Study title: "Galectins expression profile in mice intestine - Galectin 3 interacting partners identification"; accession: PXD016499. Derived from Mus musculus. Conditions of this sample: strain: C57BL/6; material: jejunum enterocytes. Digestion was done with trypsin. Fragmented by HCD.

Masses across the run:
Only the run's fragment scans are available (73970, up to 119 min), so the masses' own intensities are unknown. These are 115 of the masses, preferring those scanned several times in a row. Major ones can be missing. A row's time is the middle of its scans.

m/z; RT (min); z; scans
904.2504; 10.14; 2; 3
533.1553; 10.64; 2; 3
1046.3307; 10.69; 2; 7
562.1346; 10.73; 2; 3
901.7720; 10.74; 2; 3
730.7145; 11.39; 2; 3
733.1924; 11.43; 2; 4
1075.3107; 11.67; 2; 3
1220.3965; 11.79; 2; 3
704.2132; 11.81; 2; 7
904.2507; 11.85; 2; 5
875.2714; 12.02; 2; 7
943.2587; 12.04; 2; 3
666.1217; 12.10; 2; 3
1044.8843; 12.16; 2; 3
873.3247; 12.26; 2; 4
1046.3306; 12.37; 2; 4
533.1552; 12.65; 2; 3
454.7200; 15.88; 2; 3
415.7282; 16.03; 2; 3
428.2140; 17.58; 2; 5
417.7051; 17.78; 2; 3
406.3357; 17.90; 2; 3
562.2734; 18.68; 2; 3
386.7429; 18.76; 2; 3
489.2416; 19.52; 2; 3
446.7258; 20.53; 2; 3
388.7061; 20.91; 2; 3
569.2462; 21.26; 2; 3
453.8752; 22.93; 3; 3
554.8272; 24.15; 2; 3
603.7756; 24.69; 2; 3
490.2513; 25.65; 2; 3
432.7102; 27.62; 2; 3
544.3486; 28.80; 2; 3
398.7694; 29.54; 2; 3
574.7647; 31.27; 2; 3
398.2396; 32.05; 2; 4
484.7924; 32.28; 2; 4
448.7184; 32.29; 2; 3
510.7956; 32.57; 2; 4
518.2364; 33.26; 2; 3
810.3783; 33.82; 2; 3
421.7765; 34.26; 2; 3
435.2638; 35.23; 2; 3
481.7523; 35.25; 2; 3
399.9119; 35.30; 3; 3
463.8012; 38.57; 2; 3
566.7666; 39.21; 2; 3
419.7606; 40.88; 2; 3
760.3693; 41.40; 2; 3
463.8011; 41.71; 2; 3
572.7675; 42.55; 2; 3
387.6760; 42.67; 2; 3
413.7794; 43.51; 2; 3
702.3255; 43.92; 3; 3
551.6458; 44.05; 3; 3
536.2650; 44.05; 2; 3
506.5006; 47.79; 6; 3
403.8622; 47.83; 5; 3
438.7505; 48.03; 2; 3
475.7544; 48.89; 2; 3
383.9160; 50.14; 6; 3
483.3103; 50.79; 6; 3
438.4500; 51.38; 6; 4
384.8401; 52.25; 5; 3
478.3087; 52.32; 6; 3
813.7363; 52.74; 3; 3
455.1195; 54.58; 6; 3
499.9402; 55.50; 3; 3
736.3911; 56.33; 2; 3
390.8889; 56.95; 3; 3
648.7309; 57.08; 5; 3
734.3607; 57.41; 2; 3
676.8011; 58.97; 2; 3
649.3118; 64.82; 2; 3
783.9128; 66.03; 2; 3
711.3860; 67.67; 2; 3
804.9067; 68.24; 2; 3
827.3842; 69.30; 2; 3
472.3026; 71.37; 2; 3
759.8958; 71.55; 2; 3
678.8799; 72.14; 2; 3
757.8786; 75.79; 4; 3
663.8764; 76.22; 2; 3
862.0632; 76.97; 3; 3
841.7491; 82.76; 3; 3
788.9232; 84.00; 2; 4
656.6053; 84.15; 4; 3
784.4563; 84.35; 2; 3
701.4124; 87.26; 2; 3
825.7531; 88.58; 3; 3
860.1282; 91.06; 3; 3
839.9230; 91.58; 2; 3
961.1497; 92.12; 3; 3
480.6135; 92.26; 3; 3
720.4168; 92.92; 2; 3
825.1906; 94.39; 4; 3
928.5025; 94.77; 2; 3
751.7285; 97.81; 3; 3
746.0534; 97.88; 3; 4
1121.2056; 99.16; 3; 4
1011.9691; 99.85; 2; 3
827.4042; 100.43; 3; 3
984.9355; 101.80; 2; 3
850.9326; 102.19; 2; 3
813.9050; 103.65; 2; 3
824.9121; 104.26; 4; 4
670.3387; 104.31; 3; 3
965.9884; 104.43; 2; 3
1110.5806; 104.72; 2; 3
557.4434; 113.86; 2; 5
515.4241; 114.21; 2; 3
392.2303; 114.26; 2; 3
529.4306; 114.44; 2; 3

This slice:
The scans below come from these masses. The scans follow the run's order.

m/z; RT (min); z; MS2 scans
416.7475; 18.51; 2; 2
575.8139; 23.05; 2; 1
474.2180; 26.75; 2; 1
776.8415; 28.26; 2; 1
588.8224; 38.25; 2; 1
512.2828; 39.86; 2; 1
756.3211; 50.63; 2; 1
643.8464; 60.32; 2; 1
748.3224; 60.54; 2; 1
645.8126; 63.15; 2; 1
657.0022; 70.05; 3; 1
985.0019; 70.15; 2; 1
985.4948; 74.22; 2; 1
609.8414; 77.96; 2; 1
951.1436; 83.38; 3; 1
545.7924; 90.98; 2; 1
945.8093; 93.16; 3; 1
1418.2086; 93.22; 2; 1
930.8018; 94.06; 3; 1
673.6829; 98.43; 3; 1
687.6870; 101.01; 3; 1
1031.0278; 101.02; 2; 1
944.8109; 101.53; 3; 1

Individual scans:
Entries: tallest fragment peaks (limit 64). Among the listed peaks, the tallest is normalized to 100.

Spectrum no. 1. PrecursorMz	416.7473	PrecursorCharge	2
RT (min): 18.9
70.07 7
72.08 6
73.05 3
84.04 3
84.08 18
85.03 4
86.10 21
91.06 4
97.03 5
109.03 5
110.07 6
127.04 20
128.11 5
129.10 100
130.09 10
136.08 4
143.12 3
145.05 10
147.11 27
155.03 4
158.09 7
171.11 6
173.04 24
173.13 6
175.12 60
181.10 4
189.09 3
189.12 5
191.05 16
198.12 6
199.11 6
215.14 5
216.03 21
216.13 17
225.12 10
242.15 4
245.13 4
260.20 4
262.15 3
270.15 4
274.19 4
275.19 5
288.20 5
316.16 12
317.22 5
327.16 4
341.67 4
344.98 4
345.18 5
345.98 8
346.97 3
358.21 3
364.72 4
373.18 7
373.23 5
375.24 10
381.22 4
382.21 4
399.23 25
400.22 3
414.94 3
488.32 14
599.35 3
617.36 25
Peak identities:
y1 +R: 175.12
y2 +V: 274.19
y3 +T: 375.24
y4 +I: 488.32
y5 +E: 617.36
y6^2+ +K: 373.23
b2 +SK: 216.13
b3 +E: 345.18
y1-17: 158.09
y3-17: 358.21
y5-18: 599.35
y6-17^2+: 364.72
b2-18: 198.12
b2-17: 199.11
b3-18: 327.16
imm(V): 72.08
imm(E-18): 84.04
imm(K-17): 84.08
imm(L/I): 86.10
Candidate: SKEITVR
Posterior probability: 98%
Competing matches: none

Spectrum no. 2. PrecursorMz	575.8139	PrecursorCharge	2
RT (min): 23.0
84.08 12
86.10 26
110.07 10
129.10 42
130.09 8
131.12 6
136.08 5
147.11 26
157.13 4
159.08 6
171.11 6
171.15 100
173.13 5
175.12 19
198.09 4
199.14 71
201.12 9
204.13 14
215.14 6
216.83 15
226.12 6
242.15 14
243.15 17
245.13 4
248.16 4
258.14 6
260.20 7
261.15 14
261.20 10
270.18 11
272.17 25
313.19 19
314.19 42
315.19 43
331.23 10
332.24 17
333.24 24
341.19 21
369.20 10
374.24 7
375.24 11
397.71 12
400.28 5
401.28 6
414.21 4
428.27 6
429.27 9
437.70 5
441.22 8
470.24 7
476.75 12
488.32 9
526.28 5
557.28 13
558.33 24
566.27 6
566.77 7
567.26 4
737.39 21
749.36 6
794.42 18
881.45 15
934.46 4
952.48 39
Peak identities:
y1 +K: 147.11
y2 +G: 204.13
y3 +H: 341.19
y4 +E: 470.24
y7 +PGL: 737.39
y7^2+: 369.20
y8 +G: 794.42
y8^2+: 397.71
y9 +S: 881.45
y9^2+: 441.22
y10 +A: 952.48
y10^2+: 476.75
y11^2+ +V: 526.28
b2 +VV: 199.14
b3 +A: 270.18
y1-18: 129.10
y1-17: 130.09
y10-18: 934.46
a2: 171.15
internal-AS: 159.08
internal-VA: 171.11
internal-VAS: 258.14
imm(K-17): 84.08
imm(L/I): 86.10
imm(H): 110.07
Candidate: VVASGPGLEHGK
Posterior probability: 99%
Competing matches: none

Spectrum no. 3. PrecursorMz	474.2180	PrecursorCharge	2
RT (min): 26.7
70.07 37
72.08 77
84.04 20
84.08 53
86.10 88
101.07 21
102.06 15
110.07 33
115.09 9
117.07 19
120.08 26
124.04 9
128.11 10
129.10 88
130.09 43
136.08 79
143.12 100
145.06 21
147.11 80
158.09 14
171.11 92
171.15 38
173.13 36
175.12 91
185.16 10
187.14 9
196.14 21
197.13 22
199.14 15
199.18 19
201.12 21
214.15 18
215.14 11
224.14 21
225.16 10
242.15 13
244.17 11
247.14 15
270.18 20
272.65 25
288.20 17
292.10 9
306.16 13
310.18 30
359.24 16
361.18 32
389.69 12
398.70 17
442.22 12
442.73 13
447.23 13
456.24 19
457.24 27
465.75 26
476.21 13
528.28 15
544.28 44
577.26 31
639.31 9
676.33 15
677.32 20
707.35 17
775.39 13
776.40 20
Peak identities:
y1 +K: 147.11
y2 +Y: 310.18
y3 +F: 457.24
y4 +A: 528.28
b2 +SG: 145.06
b3 +M[Oxidation]: 292.10
y1-18: 129.10
y1-17: 130.09
y5-17: 639.31
a2: 117.07
p-64^2+: 442.22
imm(Q-17): 84.04
imm(K-17): 84.08
imm(Q): 101.07
imm(F): 120.08
imm(Y): 136.08
Candidate: SGM[Oxidation]QAFYK
Posterior probability: 99%
Competing matches: none

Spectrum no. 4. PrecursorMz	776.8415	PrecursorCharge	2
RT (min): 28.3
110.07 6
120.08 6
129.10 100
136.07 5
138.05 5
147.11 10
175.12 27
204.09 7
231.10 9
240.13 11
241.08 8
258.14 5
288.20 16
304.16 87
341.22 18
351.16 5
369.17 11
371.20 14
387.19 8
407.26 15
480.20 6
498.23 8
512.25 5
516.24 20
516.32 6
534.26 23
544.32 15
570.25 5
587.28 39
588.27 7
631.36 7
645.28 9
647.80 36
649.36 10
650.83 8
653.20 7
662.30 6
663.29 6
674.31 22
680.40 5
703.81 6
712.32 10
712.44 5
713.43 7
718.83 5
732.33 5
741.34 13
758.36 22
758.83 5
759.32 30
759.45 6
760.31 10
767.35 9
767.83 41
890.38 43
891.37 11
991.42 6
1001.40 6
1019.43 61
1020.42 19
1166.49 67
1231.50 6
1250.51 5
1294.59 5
Peak identities:
y1 +R: 175.12
y2 +E: 304.16
y5 +PAD: 587.28
y6 +S: 674.31
y8 +DT: 890.38
y9 +E: 1019.43
y10 +F: 1166.49
y11 +K: 1294.59
y11^2+: 647.80
y12^2+ +E: 712.32
b3 +EEK: 387.19
b4 +F: 534.26
y5-17: 570.25
y12-17^2+: 703.81
b2-18: 241.08
b3-18: 369.17
b4-18: 516.24
b6-18: 760.31
a2: 231.10
p-18^2+: 767.83
internal-EK-18: 240.13
internal-EK: 258.14
imm(F): 120.08
Candidate: EEKFEDTSPADER
Posterior probability: 99%
Competing matches: none

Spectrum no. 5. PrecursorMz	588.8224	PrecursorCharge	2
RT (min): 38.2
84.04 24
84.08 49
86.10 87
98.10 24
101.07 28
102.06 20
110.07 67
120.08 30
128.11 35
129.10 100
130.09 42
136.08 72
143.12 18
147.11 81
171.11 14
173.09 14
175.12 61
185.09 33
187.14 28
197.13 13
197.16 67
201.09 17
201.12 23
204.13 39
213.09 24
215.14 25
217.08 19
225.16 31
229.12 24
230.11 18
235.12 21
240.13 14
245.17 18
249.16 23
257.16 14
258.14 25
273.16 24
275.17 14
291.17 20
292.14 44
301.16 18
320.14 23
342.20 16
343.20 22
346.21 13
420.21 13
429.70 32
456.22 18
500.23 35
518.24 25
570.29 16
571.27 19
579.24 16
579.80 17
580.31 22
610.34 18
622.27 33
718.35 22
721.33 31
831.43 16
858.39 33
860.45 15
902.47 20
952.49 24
Peak identities: nothing assigned
Candidate: unidentified

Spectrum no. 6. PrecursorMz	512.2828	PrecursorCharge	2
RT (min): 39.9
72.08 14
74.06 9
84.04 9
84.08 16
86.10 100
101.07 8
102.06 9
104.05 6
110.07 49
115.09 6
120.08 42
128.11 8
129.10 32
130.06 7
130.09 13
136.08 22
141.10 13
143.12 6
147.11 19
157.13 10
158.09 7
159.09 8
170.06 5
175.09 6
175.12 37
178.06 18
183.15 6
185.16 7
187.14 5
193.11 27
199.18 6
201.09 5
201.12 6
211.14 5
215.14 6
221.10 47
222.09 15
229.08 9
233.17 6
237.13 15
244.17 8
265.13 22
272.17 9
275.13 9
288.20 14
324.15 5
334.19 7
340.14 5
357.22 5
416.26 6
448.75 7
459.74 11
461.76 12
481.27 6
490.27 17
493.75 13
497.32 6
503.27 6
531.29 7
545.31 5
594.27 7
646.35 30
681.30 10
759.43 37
Peak identities:
y1 +R: 175.12
y3 +LQ: 416.26
y5 +TE: 646.35
y6 +L: 759.43
y7^2+ +H: 448.75
b2 +[Delta:H(2)C(2)]-TH: 265.13
y1-17: 158.09
a2: 237.13
imm(T): 74.06
imm(E-18): 84.04
imm(L/I): 86.10
imm(Q): 101.07
imm(E): 102.06
imm(H): 110.07
Candidate: [Delta:H(2)C(2)]-THLTELQR
Posterior probability: 70%
Competing matches: none

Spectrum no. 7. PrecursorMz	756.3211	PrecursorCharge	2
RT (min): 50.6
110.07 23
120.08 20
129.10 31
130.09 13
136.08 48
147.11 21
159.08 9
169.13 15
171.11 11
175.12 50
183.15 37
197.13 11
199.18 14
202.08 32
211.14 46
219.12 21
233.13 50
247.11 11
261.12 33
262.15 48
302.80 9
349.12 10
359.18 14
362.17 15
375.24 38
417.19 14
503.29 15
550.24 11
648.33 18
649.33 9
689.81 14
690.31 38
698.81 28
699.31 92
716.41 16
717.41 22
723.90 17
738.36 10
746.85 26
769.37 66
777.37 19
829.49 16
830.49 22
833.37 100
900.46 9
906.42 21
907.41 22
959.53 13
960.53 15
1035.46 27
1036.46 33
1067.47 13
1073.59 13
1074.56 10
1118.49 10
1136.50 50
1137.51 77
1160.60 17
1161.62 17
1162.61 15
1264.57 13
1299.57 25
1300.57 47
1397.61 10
Peak identities:
y1 +R: 175.12
y4 +NNM[Oxidation]: 550.24
y6 +PW: 833.37
y6^2+: 417.19
y8 +SF: 1067.47
b2 +AS: 159.08
y6-64: 769.37
imm(F): 120.08
Candidate: ASNGDSFPWNNM[Oxidation]R
Posterior probability: 90%
Competing matches: none

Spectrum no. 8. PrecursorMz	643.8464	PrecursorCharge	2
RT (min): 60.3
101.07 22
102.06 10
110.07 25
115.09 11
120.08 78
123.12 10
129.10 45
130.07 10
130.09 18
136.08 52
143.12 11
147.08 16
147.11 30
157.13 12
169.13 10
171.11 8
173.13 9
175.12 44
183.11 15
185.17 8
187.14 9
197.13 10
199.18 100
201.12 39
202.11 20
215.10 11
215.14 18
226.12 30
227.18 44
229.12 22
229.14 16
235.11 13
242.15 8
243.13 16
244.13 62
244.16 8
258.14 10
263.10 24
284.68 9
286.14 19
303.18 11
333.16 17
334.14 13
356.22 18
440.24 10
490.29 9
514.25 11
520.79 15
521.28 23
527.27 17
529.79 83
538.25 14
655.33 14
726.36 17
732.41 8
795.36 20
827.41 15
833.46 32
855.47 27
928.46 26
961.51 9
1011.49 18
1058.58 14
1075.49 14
Peak identities:
y1 +K: 147.11
y4 +TLE: 490.29
y6 +LE: 732.41
y7 +T: 833.46
y8 +Q: 961.51
y9 +P: 1058.58
y9^2+: 529.79
b2 +ID: 229.12
y1-18: 129.10
y1-17: 130.09
y2-18: 258.14
y9-18^2+: 520.79
y9-17^2+: 521.28
b5-17: 538.25
a2: 201.12
imm(Q): 101.07
imm(E): 102.06
Candidate: IDPQTLETLEK
Posterior probability: 99%
Competing matches: none
Probable second peptide in the scan: IIEVVDAIM[Oxidation]TTAQSHQR/3 at m/z 643.34, with y1 175.12, b2 227.18, y2 303.18, b3 356.22, y3 440.24, y4 527.27, y5 655.33, y6 726.36, y7 827.41, y8 928.46, y9 1075.49

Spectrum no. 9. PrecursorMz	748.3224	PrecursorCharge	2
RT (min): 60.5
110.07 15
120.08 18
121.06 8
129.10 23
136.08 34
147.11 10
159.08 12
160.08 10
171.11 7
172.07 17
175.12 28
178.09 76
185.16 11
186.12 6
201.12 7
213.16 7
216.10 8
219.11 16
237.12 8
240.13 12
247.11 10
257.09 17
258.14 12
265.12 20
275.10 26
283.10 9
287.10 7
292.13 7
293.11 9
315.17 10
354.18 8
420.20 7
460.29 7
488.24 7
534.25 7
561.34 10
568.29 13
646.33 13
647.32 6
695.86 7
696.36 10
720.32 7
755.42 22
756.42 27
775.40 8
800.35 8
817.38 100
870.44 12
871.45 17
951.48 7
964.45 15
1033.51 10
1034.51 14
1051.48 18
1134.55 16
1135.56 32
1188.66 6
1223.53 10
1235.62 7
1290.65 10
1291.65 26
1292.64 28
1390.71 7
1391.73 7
Against scan 7, the neutral mass is about 16.00 Da lighter. Shared peaks include scan 7's b2 and y1. Shifted by that mass: scan 7's y4 to 534.25, y6 to 817.38, y8 to 1051.48.
Peak identities:
y1 +R: 175.12
y3 +NM: 420.20
y4 +N: 534.25
y5 +W: 720.32
y6 +P: 817.38
y7 +F: 964.45
y8 +S: 1051.48
y10 +GD: 1223.53
b2 +AS: 159.08
y6-17: 800.35
internal-NGD: 287.10
imm(F): 120.08
Candidate: ASNGDSFPWNNMR
Posterior probability: 99%
Competing matches: none

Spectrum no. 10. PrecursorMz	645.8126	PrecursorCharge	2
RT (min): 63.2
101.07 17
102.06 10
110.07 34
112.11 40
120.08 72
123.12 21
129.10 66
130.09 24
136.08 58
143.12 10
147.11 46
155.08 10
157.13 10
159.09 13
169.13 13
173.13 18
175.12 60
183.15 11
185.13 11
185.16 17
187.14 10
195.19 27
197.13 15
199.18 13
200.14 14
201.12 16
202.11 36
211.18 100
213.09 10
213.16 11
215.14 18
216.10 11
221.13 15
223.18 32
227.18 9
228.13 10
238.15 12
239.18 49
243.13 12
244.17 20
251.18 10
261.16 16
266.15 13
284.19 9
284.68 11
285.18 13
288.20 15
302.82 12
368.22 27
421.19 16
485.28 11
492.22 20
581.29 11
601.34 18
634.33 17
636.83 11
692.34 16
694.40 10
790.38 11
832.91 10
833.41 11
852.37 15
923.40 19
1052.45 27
Peak identities:
y1 +K: 147.11
y2 +N: 261.16
y3 +C[Carbamidomethyl]: 421.19
y4 +A: 492.22
y6 +SI: 692.34
y7 +C[Carbamidomethyl]: 852.37
y8 +A: 923.40
y9 +E: 1052.45
b2 +[Delta:H(2)C(2)]-VL: 239.18
b3 +E: 368.22
y1-18: 129.10
y1-17: 130.09
a2: 211.18
imm(E): 102.06
Candidate: [Delta:H(2)C(2)]-VLEAC[Carbamidomethyl]SIAC[Carbamidomethyl]NK
Posterior probability: 85%
Competing matches: none

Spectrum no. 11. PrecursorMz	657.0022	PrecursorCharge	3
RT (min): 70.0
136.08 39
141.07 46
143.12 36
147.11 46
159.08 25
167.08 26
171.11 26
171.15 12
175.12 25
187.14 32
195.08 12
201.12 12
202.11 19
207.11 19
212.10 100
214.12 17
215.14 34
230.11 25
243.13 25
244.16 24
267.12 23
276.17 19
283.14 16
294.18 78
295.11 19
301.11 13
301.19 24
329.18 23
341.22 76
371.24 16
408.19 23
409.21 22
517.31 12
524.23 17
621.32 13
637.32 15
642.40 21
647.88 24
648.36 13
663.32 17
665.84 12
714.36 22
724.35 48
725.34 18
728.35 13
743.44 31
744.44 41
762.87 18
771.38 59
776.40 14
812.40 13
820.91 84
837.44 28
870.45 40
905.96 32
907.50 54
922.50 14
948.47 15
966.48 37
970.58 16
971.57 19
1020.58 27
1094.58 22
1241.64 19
Peak identities:
y1 +K: 147.11
y2 +F: 294.18
y3 +D: 409.21
y4 +D: 524.23
y5 +L: 637.32
y6 +S: 724.35
y7 +L: 837.44
y8 +E: 966.48
y9 +K: 1094.58
y10 +F: 1241.64
y10^2+: 621.32
y12^2+ +GE: 714.36
y13^2+ +N: 771.38
y14^2+ +V: 820.91
y15^2+ +V: 870.45
y16^2+ +A: 905.96
b2 +GT: 159.08
b3 +A: 230.11
b4 +V: 329.18
y2-18: 276.17
y8-18: 948.47
y13-17^2+: 762.87
y14-17^2+: 812.40
b2-18: 141.07
b3-18: 212.10
a4: 301.19
internal-AV-28: 143.12
internal-AV: 171.11
internal-LS: 201.12
internal-VN: 214.12
internal-EL-28: 215.14
internal-EL: 243.13
internal-NGE: 301.11
Candidate: GTAVVNGEFKELSLDDFK
Posterior probability: 99%
Competing matches: none

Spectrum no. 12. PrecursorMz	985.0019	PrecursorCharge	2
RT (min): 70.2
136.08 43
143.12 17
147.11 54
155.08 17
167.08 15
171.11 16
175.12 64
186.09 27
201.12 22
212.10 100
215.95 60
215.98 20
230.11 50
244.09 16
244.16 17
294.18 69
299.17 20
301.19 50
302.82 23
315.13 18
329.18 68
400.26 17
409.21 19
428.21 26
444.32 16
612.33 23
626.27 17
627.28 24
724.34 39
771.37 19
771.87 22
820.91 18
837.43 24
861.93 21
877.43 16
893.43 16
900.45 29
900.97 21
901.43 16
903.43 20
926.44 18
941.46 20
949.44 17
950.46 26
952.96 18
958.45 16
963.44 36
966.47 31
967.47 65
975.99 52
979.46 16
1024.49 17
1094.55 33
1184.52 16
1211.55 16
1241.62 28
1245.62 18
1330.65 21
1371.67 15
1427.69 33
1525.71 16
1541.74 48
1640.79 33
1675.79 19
The same neutral mass as scan 11, in a different charge state and at about the same time. Recurring here: scan 11's y2, y3, y6, y7, y8, y10, y13^2+ and y14^2+.
Peak identities:
y1 +K: 147.11
y2 +F: 294.18
y3 +D: 409.21
y6 +SLD: 724.34
y7 +L: 837.43
y8 +E: 966.47
y9 +K: 1094.55
y10 +F: 1241.62
y12 +GE: 1427.69
y13 +N: 1541.74
y13^2+: 771.37
y14 +V: 1640.79
y14^2+: 820.91
b3 +GTA: 230.11
b4 +V: 329.18
b12: 1245.62
b16: 1675.79
y8-17: 949.44
y15-17^2+: 861.93
b3-18: 212.10
b17-17^2+: 903.43
a4: 301.19
p-18^2+: 975.99
internal-AV-28: 143.12
internal-AV: 171.11
internal-LS: 201.12
y13^2+ iso1: 771.87
Candidate: GTAVVNGEFKELSLDDFK
Posterior probability: 99%
Competing matches: none

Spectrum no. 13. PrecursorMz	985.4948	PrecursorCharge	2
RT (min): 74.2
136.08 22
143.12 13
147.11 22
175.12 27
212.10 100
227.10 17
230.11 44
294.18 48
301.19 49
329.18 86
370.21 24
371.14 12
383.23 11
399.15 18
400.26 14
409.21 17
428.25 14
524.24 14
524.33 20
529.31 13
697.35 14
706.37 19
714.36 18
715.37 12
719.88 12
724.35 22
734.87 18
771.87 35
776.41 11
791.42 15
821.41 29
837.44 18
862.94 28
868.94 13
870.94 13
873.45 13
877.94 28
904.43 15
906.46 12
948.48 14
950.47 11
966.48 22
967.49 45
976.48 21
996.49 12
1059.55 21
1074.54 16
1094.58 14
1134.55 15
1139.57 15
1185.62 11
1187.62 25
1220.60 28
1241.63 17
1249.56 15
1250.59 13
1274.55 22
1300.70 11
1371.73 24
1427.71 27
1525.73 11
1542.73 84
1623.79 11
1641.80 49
Compared with scan 12, the neutral mass is about 0.99 Da heavier. Recurring here: that scan's b4, y1, y2, y3, y6, y7, y8 and y12. Moved by the same mass, divided by the ion's charge: that scan's y13 to 1542.73, y13^2+ to 771.87, y14 to 1641.80, y14^2+ to 821.41.
Peak identities:
y1 +K: 147.11
y2 +F: 294.18
y3 +D: 409.21
y4 +D: 524.24
y6 +SL: 724.35
y7 +L: 837.44
y8 +E: 966.48
y9 +K: 1094.58
y12 +GEF: 1427.71
y12^2+: 714.36
y13 +N[Deamidated]: 1542.73
y13^2+: 771.87
y14 +V: 1641.80
y14^2+: 821.41
y15^2+ +V: 870.94
y16^2+ +A: 906.46
b3 +GTA: 230.11
b4 +V: 329.18
b5 +V: 428.25
y8-18: 948.48
y14-18: 1623.79
b3-18: 212.10
b14-17^2+: 715.37
a4: 301.19
a5: 400.26
p-18^2+: 976.48
Candidate: GTAVVN[Deamidated]GEFKELSLDDFK
Posterior probability: 99%
Competing matches: none

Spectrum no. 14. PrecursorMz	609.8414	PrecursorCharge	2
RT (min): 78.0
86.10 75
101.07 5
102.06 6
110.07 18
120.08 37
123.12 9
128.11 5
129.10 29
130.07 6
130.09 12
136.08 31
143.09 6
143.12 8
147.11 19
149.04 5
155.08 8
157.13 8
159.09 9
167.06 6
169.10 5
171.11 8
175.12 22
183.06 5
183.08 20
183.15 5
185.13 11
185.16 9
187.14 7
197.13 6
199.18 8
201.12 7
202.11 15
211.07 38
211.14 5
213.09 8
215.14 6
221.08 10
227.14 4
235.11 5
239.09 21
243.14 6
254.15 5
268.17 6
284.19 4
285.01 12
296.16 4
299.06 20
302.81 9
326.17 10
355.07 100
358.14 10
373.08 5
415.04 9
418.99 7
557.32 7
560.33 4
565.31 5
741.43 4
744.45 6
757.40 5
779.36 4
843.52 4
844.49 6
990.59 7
Peak identities: nothing assigned
Candidate: no peptide assigned

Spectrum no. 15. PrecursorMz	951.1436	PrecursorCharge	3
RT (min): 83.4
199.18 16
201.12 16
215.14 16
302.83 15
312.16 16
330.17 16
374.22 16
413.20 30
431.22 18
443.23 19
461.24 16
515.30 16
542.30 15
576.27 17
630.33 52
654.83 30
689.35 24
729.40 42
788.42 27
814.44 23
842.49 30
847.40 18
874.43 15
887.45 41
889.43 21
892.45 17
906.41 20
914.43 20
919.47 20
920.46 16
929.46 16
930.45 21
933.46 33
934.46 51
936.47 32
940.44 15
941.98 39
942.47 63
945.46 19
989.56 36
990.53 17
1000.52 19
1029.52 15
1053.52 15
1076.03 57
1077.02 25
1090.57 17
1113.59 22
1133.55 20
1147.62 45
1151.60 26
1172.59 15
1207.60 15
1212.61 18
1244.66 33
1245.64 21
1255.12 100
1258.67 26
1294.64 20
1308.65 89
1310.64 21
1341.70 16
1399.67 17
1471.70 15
Peak identities:
y3 +AQR: 374.22
y5 +QQ: 630.33
y6 +V: 729.40
y7 +L: 842.49
y8 +F: 989.56
y10 +GT: 1147.62
y12-18^2+: 689.35
b12-18: 1310.64
a2: 199.18
p-17^3+: 945.46
Candidate: LLGEGSLQSWQEQTM[Oxidation]GTFLVQQAQR
Posterior probability: 90%
Competing matches: none

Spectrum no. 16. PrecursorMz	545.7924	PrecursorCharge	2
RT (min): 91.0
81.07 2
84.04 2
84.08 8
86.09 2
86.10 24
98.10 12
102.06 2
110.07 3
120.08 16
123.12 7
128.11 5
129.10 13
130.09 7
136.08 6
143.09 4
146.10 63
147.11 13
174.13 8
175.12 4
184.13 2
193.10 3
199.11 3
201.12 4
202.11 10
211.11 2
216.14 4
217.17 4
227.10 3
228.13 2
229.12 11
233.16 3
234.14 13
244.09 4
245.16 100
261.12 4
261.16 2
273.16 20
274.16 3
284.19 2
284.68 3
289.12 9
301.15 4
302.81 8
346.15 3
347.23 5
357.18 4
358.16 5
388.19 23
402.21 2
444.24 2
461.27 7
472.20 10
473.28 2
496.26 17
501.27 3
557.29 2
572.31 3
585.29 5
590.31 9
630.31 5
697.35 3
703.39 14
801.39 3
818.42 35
Peak identities:
y1 +K: 147.11
y2 +S: 234.14
y3 +L: 347.23
y4 +N: 461.27
y5 +E: 590.31
y6 +L: 703.39
y7 +D: 818.42
b2 +[Delta:H(2)C(2)]-VF: 273.16
b3 +D: 388.19
b4 +L: 501.27
b5 +E: 630.31
y1-18: 129.10
y1-17: 130.09
y2-18: 216.14
y4-17: 444.24
y5-18: 572.31
y7-17: 801.39
a1: 98.10
a2: 245.16
internal-LS: 201.12
internal-NL: 228.13
internal-DL: 229.12
internal-EN: 244.09
internal-LEN: 357.18
internal-DLE: 358.16
internal-DLEN: 472.20
imm(E-18): 84.04
imm(K-17): 84.08
imm(L/I): 86.10
imm(E): 102.06
imm(F): 120.08
Candidate: [Delta:H(2)C(2)]-VFDLENLSK
Posterior probability: 80%
Competing matches: none

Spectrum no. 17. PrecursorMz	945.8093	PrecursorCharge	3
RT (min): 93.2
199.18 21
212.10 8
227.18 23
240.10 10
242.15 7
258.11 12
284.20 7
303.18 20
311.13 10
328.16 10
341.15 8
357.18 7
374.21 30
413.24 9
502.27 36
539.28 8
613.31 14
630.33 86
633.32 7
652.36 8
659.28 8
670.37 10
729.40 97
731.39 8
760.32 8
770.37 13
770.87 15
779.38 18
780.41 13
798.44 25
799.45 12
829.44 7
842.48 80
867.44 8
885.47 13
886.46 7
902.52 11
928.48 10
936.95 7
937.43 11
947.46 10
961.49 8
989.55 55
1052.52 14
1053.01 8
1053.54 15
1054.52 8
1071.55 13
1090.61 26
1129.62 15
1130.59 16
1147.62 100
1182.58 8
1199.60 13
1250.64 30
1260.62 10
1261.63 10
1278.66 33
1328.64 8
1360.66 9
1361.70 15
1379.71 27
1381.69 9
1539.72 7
Relative to scan 15, the neutral mass is about 16.00 Da lighter. The peaks in common include scan 15's y3, y5, y6, y7, y8 and y10.
Peak identities:
y2 +QR: 303.18
y3 +A: 374.21
y4 +Q: 502.27
y5 +Q: 630.33
y6 +V: 729.40
y7 +L: 842.48
y8 +F: 989.55
y9 +T: 1090.61
y10 +G: 1147.62
y11 +M: 1278.66
y12 +T: 1379.71
b2 +LL: 227.18
b3 +G: 284.20
b4 +E: 413.24
b7 +GSL: 670.37
b8 +Q: 798.44
b9 +S: 885.47
b10 +W: 1071.55
b11 +Q: 1199.60
b12 +E: 1328.64
y5-17: 613.31
y10-17: 1130.59
y11-17: 1261.63
y12-18: 1361.70
b6-18: 539.28
b10-18: 1053.54
b10-17: 1054.52
b11-17: 1182.58
a2: 199.18
internal-QE-18: 240.10
internal-LQ: 242.15
internal-QE: 258.11
internal-QQA: 328.16
Candidate: LLGEGSLQSWQEQTMGTFLVQQAQR
Posterior probability: 99%
Competing matches: none

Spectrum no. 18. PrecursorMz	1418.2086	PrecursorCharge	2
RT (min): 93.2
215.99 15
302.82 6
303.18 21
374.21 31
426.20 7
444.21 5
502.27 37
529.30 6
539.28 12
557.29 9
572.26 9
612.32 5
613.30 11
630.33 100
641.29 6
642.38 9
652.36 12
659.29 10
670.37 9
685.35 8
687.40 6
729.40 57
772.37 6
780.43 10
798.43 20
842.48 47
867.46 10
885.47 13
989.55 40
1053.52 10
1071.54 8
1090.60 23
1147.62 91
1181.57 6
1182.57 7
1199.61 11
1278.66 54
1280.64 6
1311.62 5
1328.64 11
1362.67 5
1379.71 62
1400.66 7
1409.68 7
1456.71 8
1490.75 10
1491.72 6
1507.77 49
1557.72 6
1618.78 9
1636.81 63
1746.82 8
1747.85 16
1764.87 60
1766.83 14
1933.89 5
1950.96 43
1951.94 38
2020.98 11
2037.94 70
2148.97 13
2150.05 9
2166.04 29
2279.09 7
The same neutral mass as scan 17, at another charge and at about the same time. Shared peaks include scan 17's y5, y6, y7, y8, y9, y10, y11 and y12.
Peak identities:
y2 +QR: 303.18
y3 +A: 374.21
y4 +Q: 502.27
y5 +Q: 630.33
y6 +V: 729.40
y7 +L: 842.48
y8 +F: 989.55
y9 +T: 1090.60
y10 +G: 1147.62
y11 +M: 1278.66
y12 +T: 1379.71
y13 +Q: 1507.77
y14 +E: 1636.81
y15 +Q: 1764.87
y16 +W: 1950.96
y18 +QS: 2166.04
b6: 557.29
b7 +L: 670.37
b8 +Q: 798.43
b9 +S: 885.47
b10 +W: 1071.54
b11 +Q: 1199.61
b12 +E: 1328.64
b13 +Q: 1456.71
y5-17: 613.30
y12-17: 1362.67
y13-17: 1490.75
y14-18: 1618.78
y15-17: 1747.85
b6-18: 539.28
b7-18: 652.36
b8-18: 780.43
b9-18: 867.46
b11-17: 1182.57
b12-17: 1311.62
a6: 529.30
a7: 642.38
p-17^2+: 1409.68
Candidate: LLGEGSLQSWQEQTMGTFLVQQAQR
Posterior probability: 99%
Competing matches: none

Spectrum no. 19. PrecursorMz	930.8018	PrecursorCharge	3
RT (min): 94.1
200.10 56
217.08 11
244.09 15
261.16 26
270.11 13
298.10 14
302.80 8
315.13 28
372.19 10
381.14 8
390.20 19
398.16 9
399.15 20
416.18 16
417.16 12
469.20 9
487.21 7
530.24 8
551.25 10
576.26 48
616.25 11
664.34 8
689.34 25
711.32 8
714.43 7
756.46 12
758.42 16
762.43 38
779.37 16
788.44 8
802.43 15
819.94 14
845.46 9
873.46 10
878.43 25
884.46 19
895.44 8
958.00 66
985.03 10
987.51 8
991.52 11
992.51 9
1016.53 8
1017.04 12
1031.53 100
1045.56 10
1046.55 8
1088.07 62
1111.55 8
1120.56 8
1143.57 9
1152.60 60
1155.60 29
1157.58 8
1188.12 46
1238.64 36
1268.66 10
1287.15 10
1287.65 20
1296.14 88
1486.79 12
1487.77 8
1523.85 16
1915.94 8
Peak identities:
y2 +NK: 261.16
y3 +E: 390.20
y5 +GE: 576.26
y6 +L: 689.34
y7 +L: 802.43
y8 +A: 873.46
y9 +N: 987.51
y11 +PA: 1155.60
y14 +VRL: 1523.85
y14^2+: 762.43
y15^2+ +D: 819.94
y16^2+ +E: 884.46
y17^2+ +F: 958.00
y18^2+ +F: 1031.53
y19^2+ +L: 1088.07
y20^2+ +E: 1152.60
y21^2+ +A: 1188.12
y22^2+ +T: 1238.64
y23^2+ +D: 1296.14
b2 +AQ: 200.10
b3 +D: 315.13
b4 +T: 416.18
b5 +A: 487.21
b6 +E: 616.25
y3-18: 372.19
y20-18^2+: 1143.57
y23-18^2+: 1287.15
y23-17^2+: 1287.65
b3-17: 298.10
b4-18: 398.16
b4-17: 399.15
b5-18: 469.20
b7-18: 711.32
internal-DT: 217.08
internal-QD: 244.09
internal-DTAE: 417.16
Candidate: AQDTAELFFEDVRLPANALLGEENK
Posterior probability: 99%
Competing matches: none

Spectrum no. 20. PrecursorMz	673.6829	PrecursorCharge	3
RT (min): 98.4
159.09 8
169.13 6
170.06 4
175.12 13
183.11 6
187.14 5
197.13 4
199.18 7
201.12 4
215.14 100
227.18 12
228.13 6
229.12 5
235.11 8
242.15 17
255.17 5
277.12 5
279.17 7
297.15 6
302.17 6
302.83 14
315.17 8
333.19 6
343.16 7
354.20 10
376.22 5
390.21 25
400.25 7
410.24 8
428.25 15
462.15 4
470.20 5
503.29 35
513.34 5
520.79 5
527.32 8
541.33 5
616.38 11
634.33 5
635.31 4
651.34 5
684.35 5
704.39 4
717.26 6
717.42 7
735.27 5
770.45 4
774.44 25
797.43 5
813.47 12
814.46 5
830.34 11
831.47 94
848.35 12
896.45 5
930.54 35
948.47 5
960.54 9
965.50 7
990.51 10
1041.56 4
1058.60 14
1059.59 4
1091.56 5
Peak identities:
y1 +R: 175.12
y3 +SA: 333.19
y4 +G: 390.21
y5 +I: 503.29
y6 +I: 616.38
y7 +T: 717.42
y8 +G: 774.44
y9 +G: 831.47
y10 +V: 930.54
y11 +Q: 1058.60
b3 +WDC[Carbamidomethyl]: 462.15
b6 +VSS: 735.27
b7 +I: 848.35
y9-18: 813.47
y9-17: 814.46
y11-17: 1041.56
y11-18^2+: 520.79
y16-18^2+: 770.45
b6-18: 717.26
b7-18: 830.34
internal-SI-18: 183.11
internal-IL-28: 199.18
internal-SI: 201.12
internal-IL: 227.18
internal-LQ: 242.15
imm(W): 159.09
Candidate: WDC[Carbamidomethyl]VSSILQVGGTIIGSAR
Posterior probability: 99%
Competing matches: none
Probable second peptide in the scan: LGGSLIVAFEGSPV/2 at m/z 673.37, with y2 215.14, b3 228.13, y3 302.17, b4 315.17, b5 428.25, b6 541.33

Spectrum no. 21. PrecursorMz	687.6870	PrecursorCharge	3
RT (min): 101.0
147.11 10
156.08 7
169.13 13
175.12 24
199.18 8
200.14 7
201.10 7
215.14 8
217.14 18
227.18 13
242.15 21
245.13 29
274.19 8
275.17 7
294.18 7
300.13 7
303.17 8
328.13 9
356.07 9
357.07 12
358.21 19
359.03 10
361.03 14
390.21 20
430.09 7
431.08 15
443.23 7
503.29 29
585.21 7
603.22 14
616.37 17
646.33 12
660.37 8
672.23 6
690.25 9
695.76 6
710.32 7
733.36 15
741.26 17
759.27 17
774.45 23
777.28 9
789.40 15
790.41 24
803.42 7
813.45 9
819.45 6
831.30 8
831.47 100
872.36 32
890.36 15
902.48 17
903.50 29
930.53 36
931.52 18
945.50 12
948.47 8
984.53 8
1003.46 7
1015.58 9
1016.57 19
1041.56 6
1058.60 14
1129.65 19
Relative to scan 20, the neutral mass is about 42.01 Da heavier. Shared peaks include that scan's y1, y4, y5, y6, y8, y9, y10 and y11. Moved by the same mass: scan 20's b6 to 777.28, b7 to 890.36.
Peak identities:
y1 +R: 175.12
y4 +GSA: 390.21
y5 +I: 503.29
y6 +I: 616.37
y8 +GT: 774.45
y9 +G: 831.47
y10 +V: 930.53
y11 +Q: 1058.60
b4: 603.22
b5 +S: 690.25
b6 +S: 777.28
b7 +I: 890.36
b8 +L: 1003.46
y9-18: 813.45
y11-17: 1041.56
b4-18: 585.21
b5-18: 672.23
b6-18: 759.27
b7-18: 872.36
a1: 201.10
internal-IL-28: 199.18
internal-TI: 215.14
internal-IL: 227.18
internal-LQ: 242.15
Candidate: [Acetyl]-WDC[Carbamidomethyl]VSSILQVGGTIIGSAR
Posterior probability: 80%
Competing matches: none

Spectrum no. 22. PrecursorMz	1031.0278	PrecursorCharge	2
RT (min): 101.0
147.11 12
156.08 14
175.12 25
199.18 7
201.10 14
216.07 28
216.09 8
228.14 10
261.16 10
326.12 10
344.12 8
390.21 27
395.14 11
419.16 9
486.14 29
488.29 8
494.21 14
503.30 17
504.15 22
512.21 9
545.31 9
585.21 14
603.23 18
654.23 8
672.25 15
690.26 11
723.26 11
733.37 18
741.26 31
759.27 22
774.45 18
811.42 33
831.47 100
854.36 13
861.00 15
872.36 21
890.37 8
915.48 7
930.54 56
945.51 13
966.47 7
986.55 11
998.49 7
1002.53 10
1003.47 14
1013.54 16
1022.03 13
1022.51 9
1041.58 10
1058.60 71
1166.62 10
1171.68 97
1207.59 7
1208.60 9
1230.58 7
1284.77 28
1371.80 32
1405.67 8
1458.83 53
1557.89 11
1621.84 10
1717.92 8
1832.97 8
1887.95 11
Relative to scan 20, this peptide measures about 42.01 Da heavier. The peaks in common include scan 20's y1, y4, y5, y8, y9, y10 and y11. Shifted by that mass: that scan's b3 to 504.15, b7 to 890.37.
Peak identities:
y1 +R: 175.12
y4 +GSA: 390.21
y5 +I: 503.30
y8 +GTI: 774.45
y9 +G: 831.47
y10 +V: 930.54
y11 +Q: 1058.60
y12 +L: 1171.68
y13 +I: 1284.77
y14 +S: 1371.80
y15 +S: 1458.83
y16 +V: 1557.89
y17 +C[Carbamidomethyl]: 1717.92
y18 +D: 1832.97
b2 +[Acetyl]-WD: 344.12
b3 +C[Carbamidomethyl]: 504.15
b4 +V: 603.23
b5 +S: 690.26
b7 +SI: 890.37
b8 +L: 1003.47
b10 +QV: 1230.58
y11-17: 1041.58
b2-18: 326.12
b3-18: 486.14
b4-18: 585.21
b5-18: 672.25
b6-18: 759.27
b7-18: 872.36
a1: 201.10
p-18^2+: 1022.03
p-17^2+: 1022.51
internal-QV: 228.14
Candidate: [Acetyl]-WDC[Carbamidomethyl]VSSILQVGGTIIGSAR
Posterior probability: 80%
Competing matches: none

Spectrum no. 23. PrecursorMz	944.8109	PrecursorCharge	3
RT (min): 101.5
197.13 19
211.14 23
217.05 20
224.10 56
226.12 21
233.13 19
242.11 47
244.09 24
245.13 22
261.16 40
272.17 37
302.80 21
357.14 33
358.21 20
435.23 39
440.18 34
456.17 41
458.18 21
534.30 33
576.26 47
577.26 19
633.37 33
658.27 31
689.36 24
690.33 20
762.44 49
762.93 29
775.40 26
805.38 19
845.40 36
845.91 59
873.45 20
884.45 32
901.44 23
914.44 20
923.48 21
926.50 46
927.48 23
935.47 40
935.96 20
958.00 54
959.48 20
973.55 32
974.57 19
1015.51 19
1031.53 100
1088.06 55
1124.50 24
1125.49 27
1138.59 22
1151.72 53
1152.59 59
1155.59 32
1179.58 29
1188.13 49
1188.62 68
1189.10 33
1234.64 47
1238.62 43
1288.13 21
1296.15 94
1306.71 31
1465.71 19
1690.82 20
Peak identities:
y2 +NK: 261.16
y5 +GEE: 576.26
y6 +L: 689.36
y8 +AL: 873.45
y11 +PAN: 1155.59
y14^2+ +VRL: 762.44
y16^2+ +ED: 884.45
y17^2+ +F: 958.00
y18^2+ +F: 1031.53
y19^2+ +L: 1088.06
y20^2+ +E: 1152.59
y21^2+ +A: 1188.13
y22^2+ +T: 1238.62
y23^2+ +D: 1296.15
b2 +[Acetyl]-AQ: 242.11
b3 +D: 357.14
b4 +T: 458.18
b6 +AE: 658.27
y11-17: 1138.59
b2-18: 224.10
b4-18: 440.18
b16-18^2+: 914.44
internal-LP: 211.14
internal-QD: 244.09
Candidate: [Acetyl]-AQDTAELFFEDVRLPANALLGEENK
Posterior probability: 45%
Competing matches: none

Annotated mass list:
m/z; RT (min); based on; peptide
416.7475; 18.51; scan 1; SKEITVR
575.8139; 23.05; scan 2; VVASGPGLEHGK
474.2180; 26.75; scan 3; SGM[Oxidation]QAFYK
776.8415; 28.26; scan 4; EEKFEDTSPADER
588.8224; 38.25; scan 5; no label
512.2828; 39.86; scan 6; [Delta:H(2)C(2)]-THLTELQR (uncertain)
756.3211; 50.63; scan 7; ASNGDSFPWNNM[Oxidation]R
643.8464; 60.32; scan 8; IDPQTLETLEK
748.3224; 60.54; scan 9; ASNGDSFPWNNMR
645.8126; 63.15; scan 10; [Delta:H(2)C(2)]-VLEAC[Carbamidomethyl]SIAC[Carbamidomethyl]NK
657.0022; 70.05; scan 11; GTAVVNGEFKELSLDDFK
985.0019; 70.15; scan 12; GTAVVNGEFKELSLDDFK
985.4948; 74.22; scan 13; GTAVVN[Deamidated]GEFKELSLDDFK
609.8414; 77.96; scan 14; no label
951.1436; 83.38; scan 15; LLGEGSLQSWQEQTM[Oxidation]GTFLVQQAQR
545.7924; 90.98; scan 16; [Delta:H(2)C(2)]-VFDLENLSK (uncertain)
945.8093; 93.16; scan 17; LLGEGSLQSWQEQTMGTFLVQQAQR
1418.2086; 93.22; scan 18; LLGEGSLQSWQEQTMGTFLVQQAQR
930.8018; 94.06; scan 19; AQDTAELFFEDVRLPANALLGEENK
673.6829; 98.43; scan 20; WDC[Carbamidomethyl]VSSILQVGGTIIGSAR
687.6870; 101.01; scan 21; [Acetyl]-WDC[Carbamidomethyl]VSSILQVGGTIIGSAR (uncertain)
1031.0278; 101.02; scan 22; [Acetyl]-WDC[Carbamidomethyl]VSSILQVGGTIIGSAR (uncertain)
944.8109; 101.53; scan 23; [Acetyl]-AQDTAELFFEDVRLPANALLGEENK (only a guess)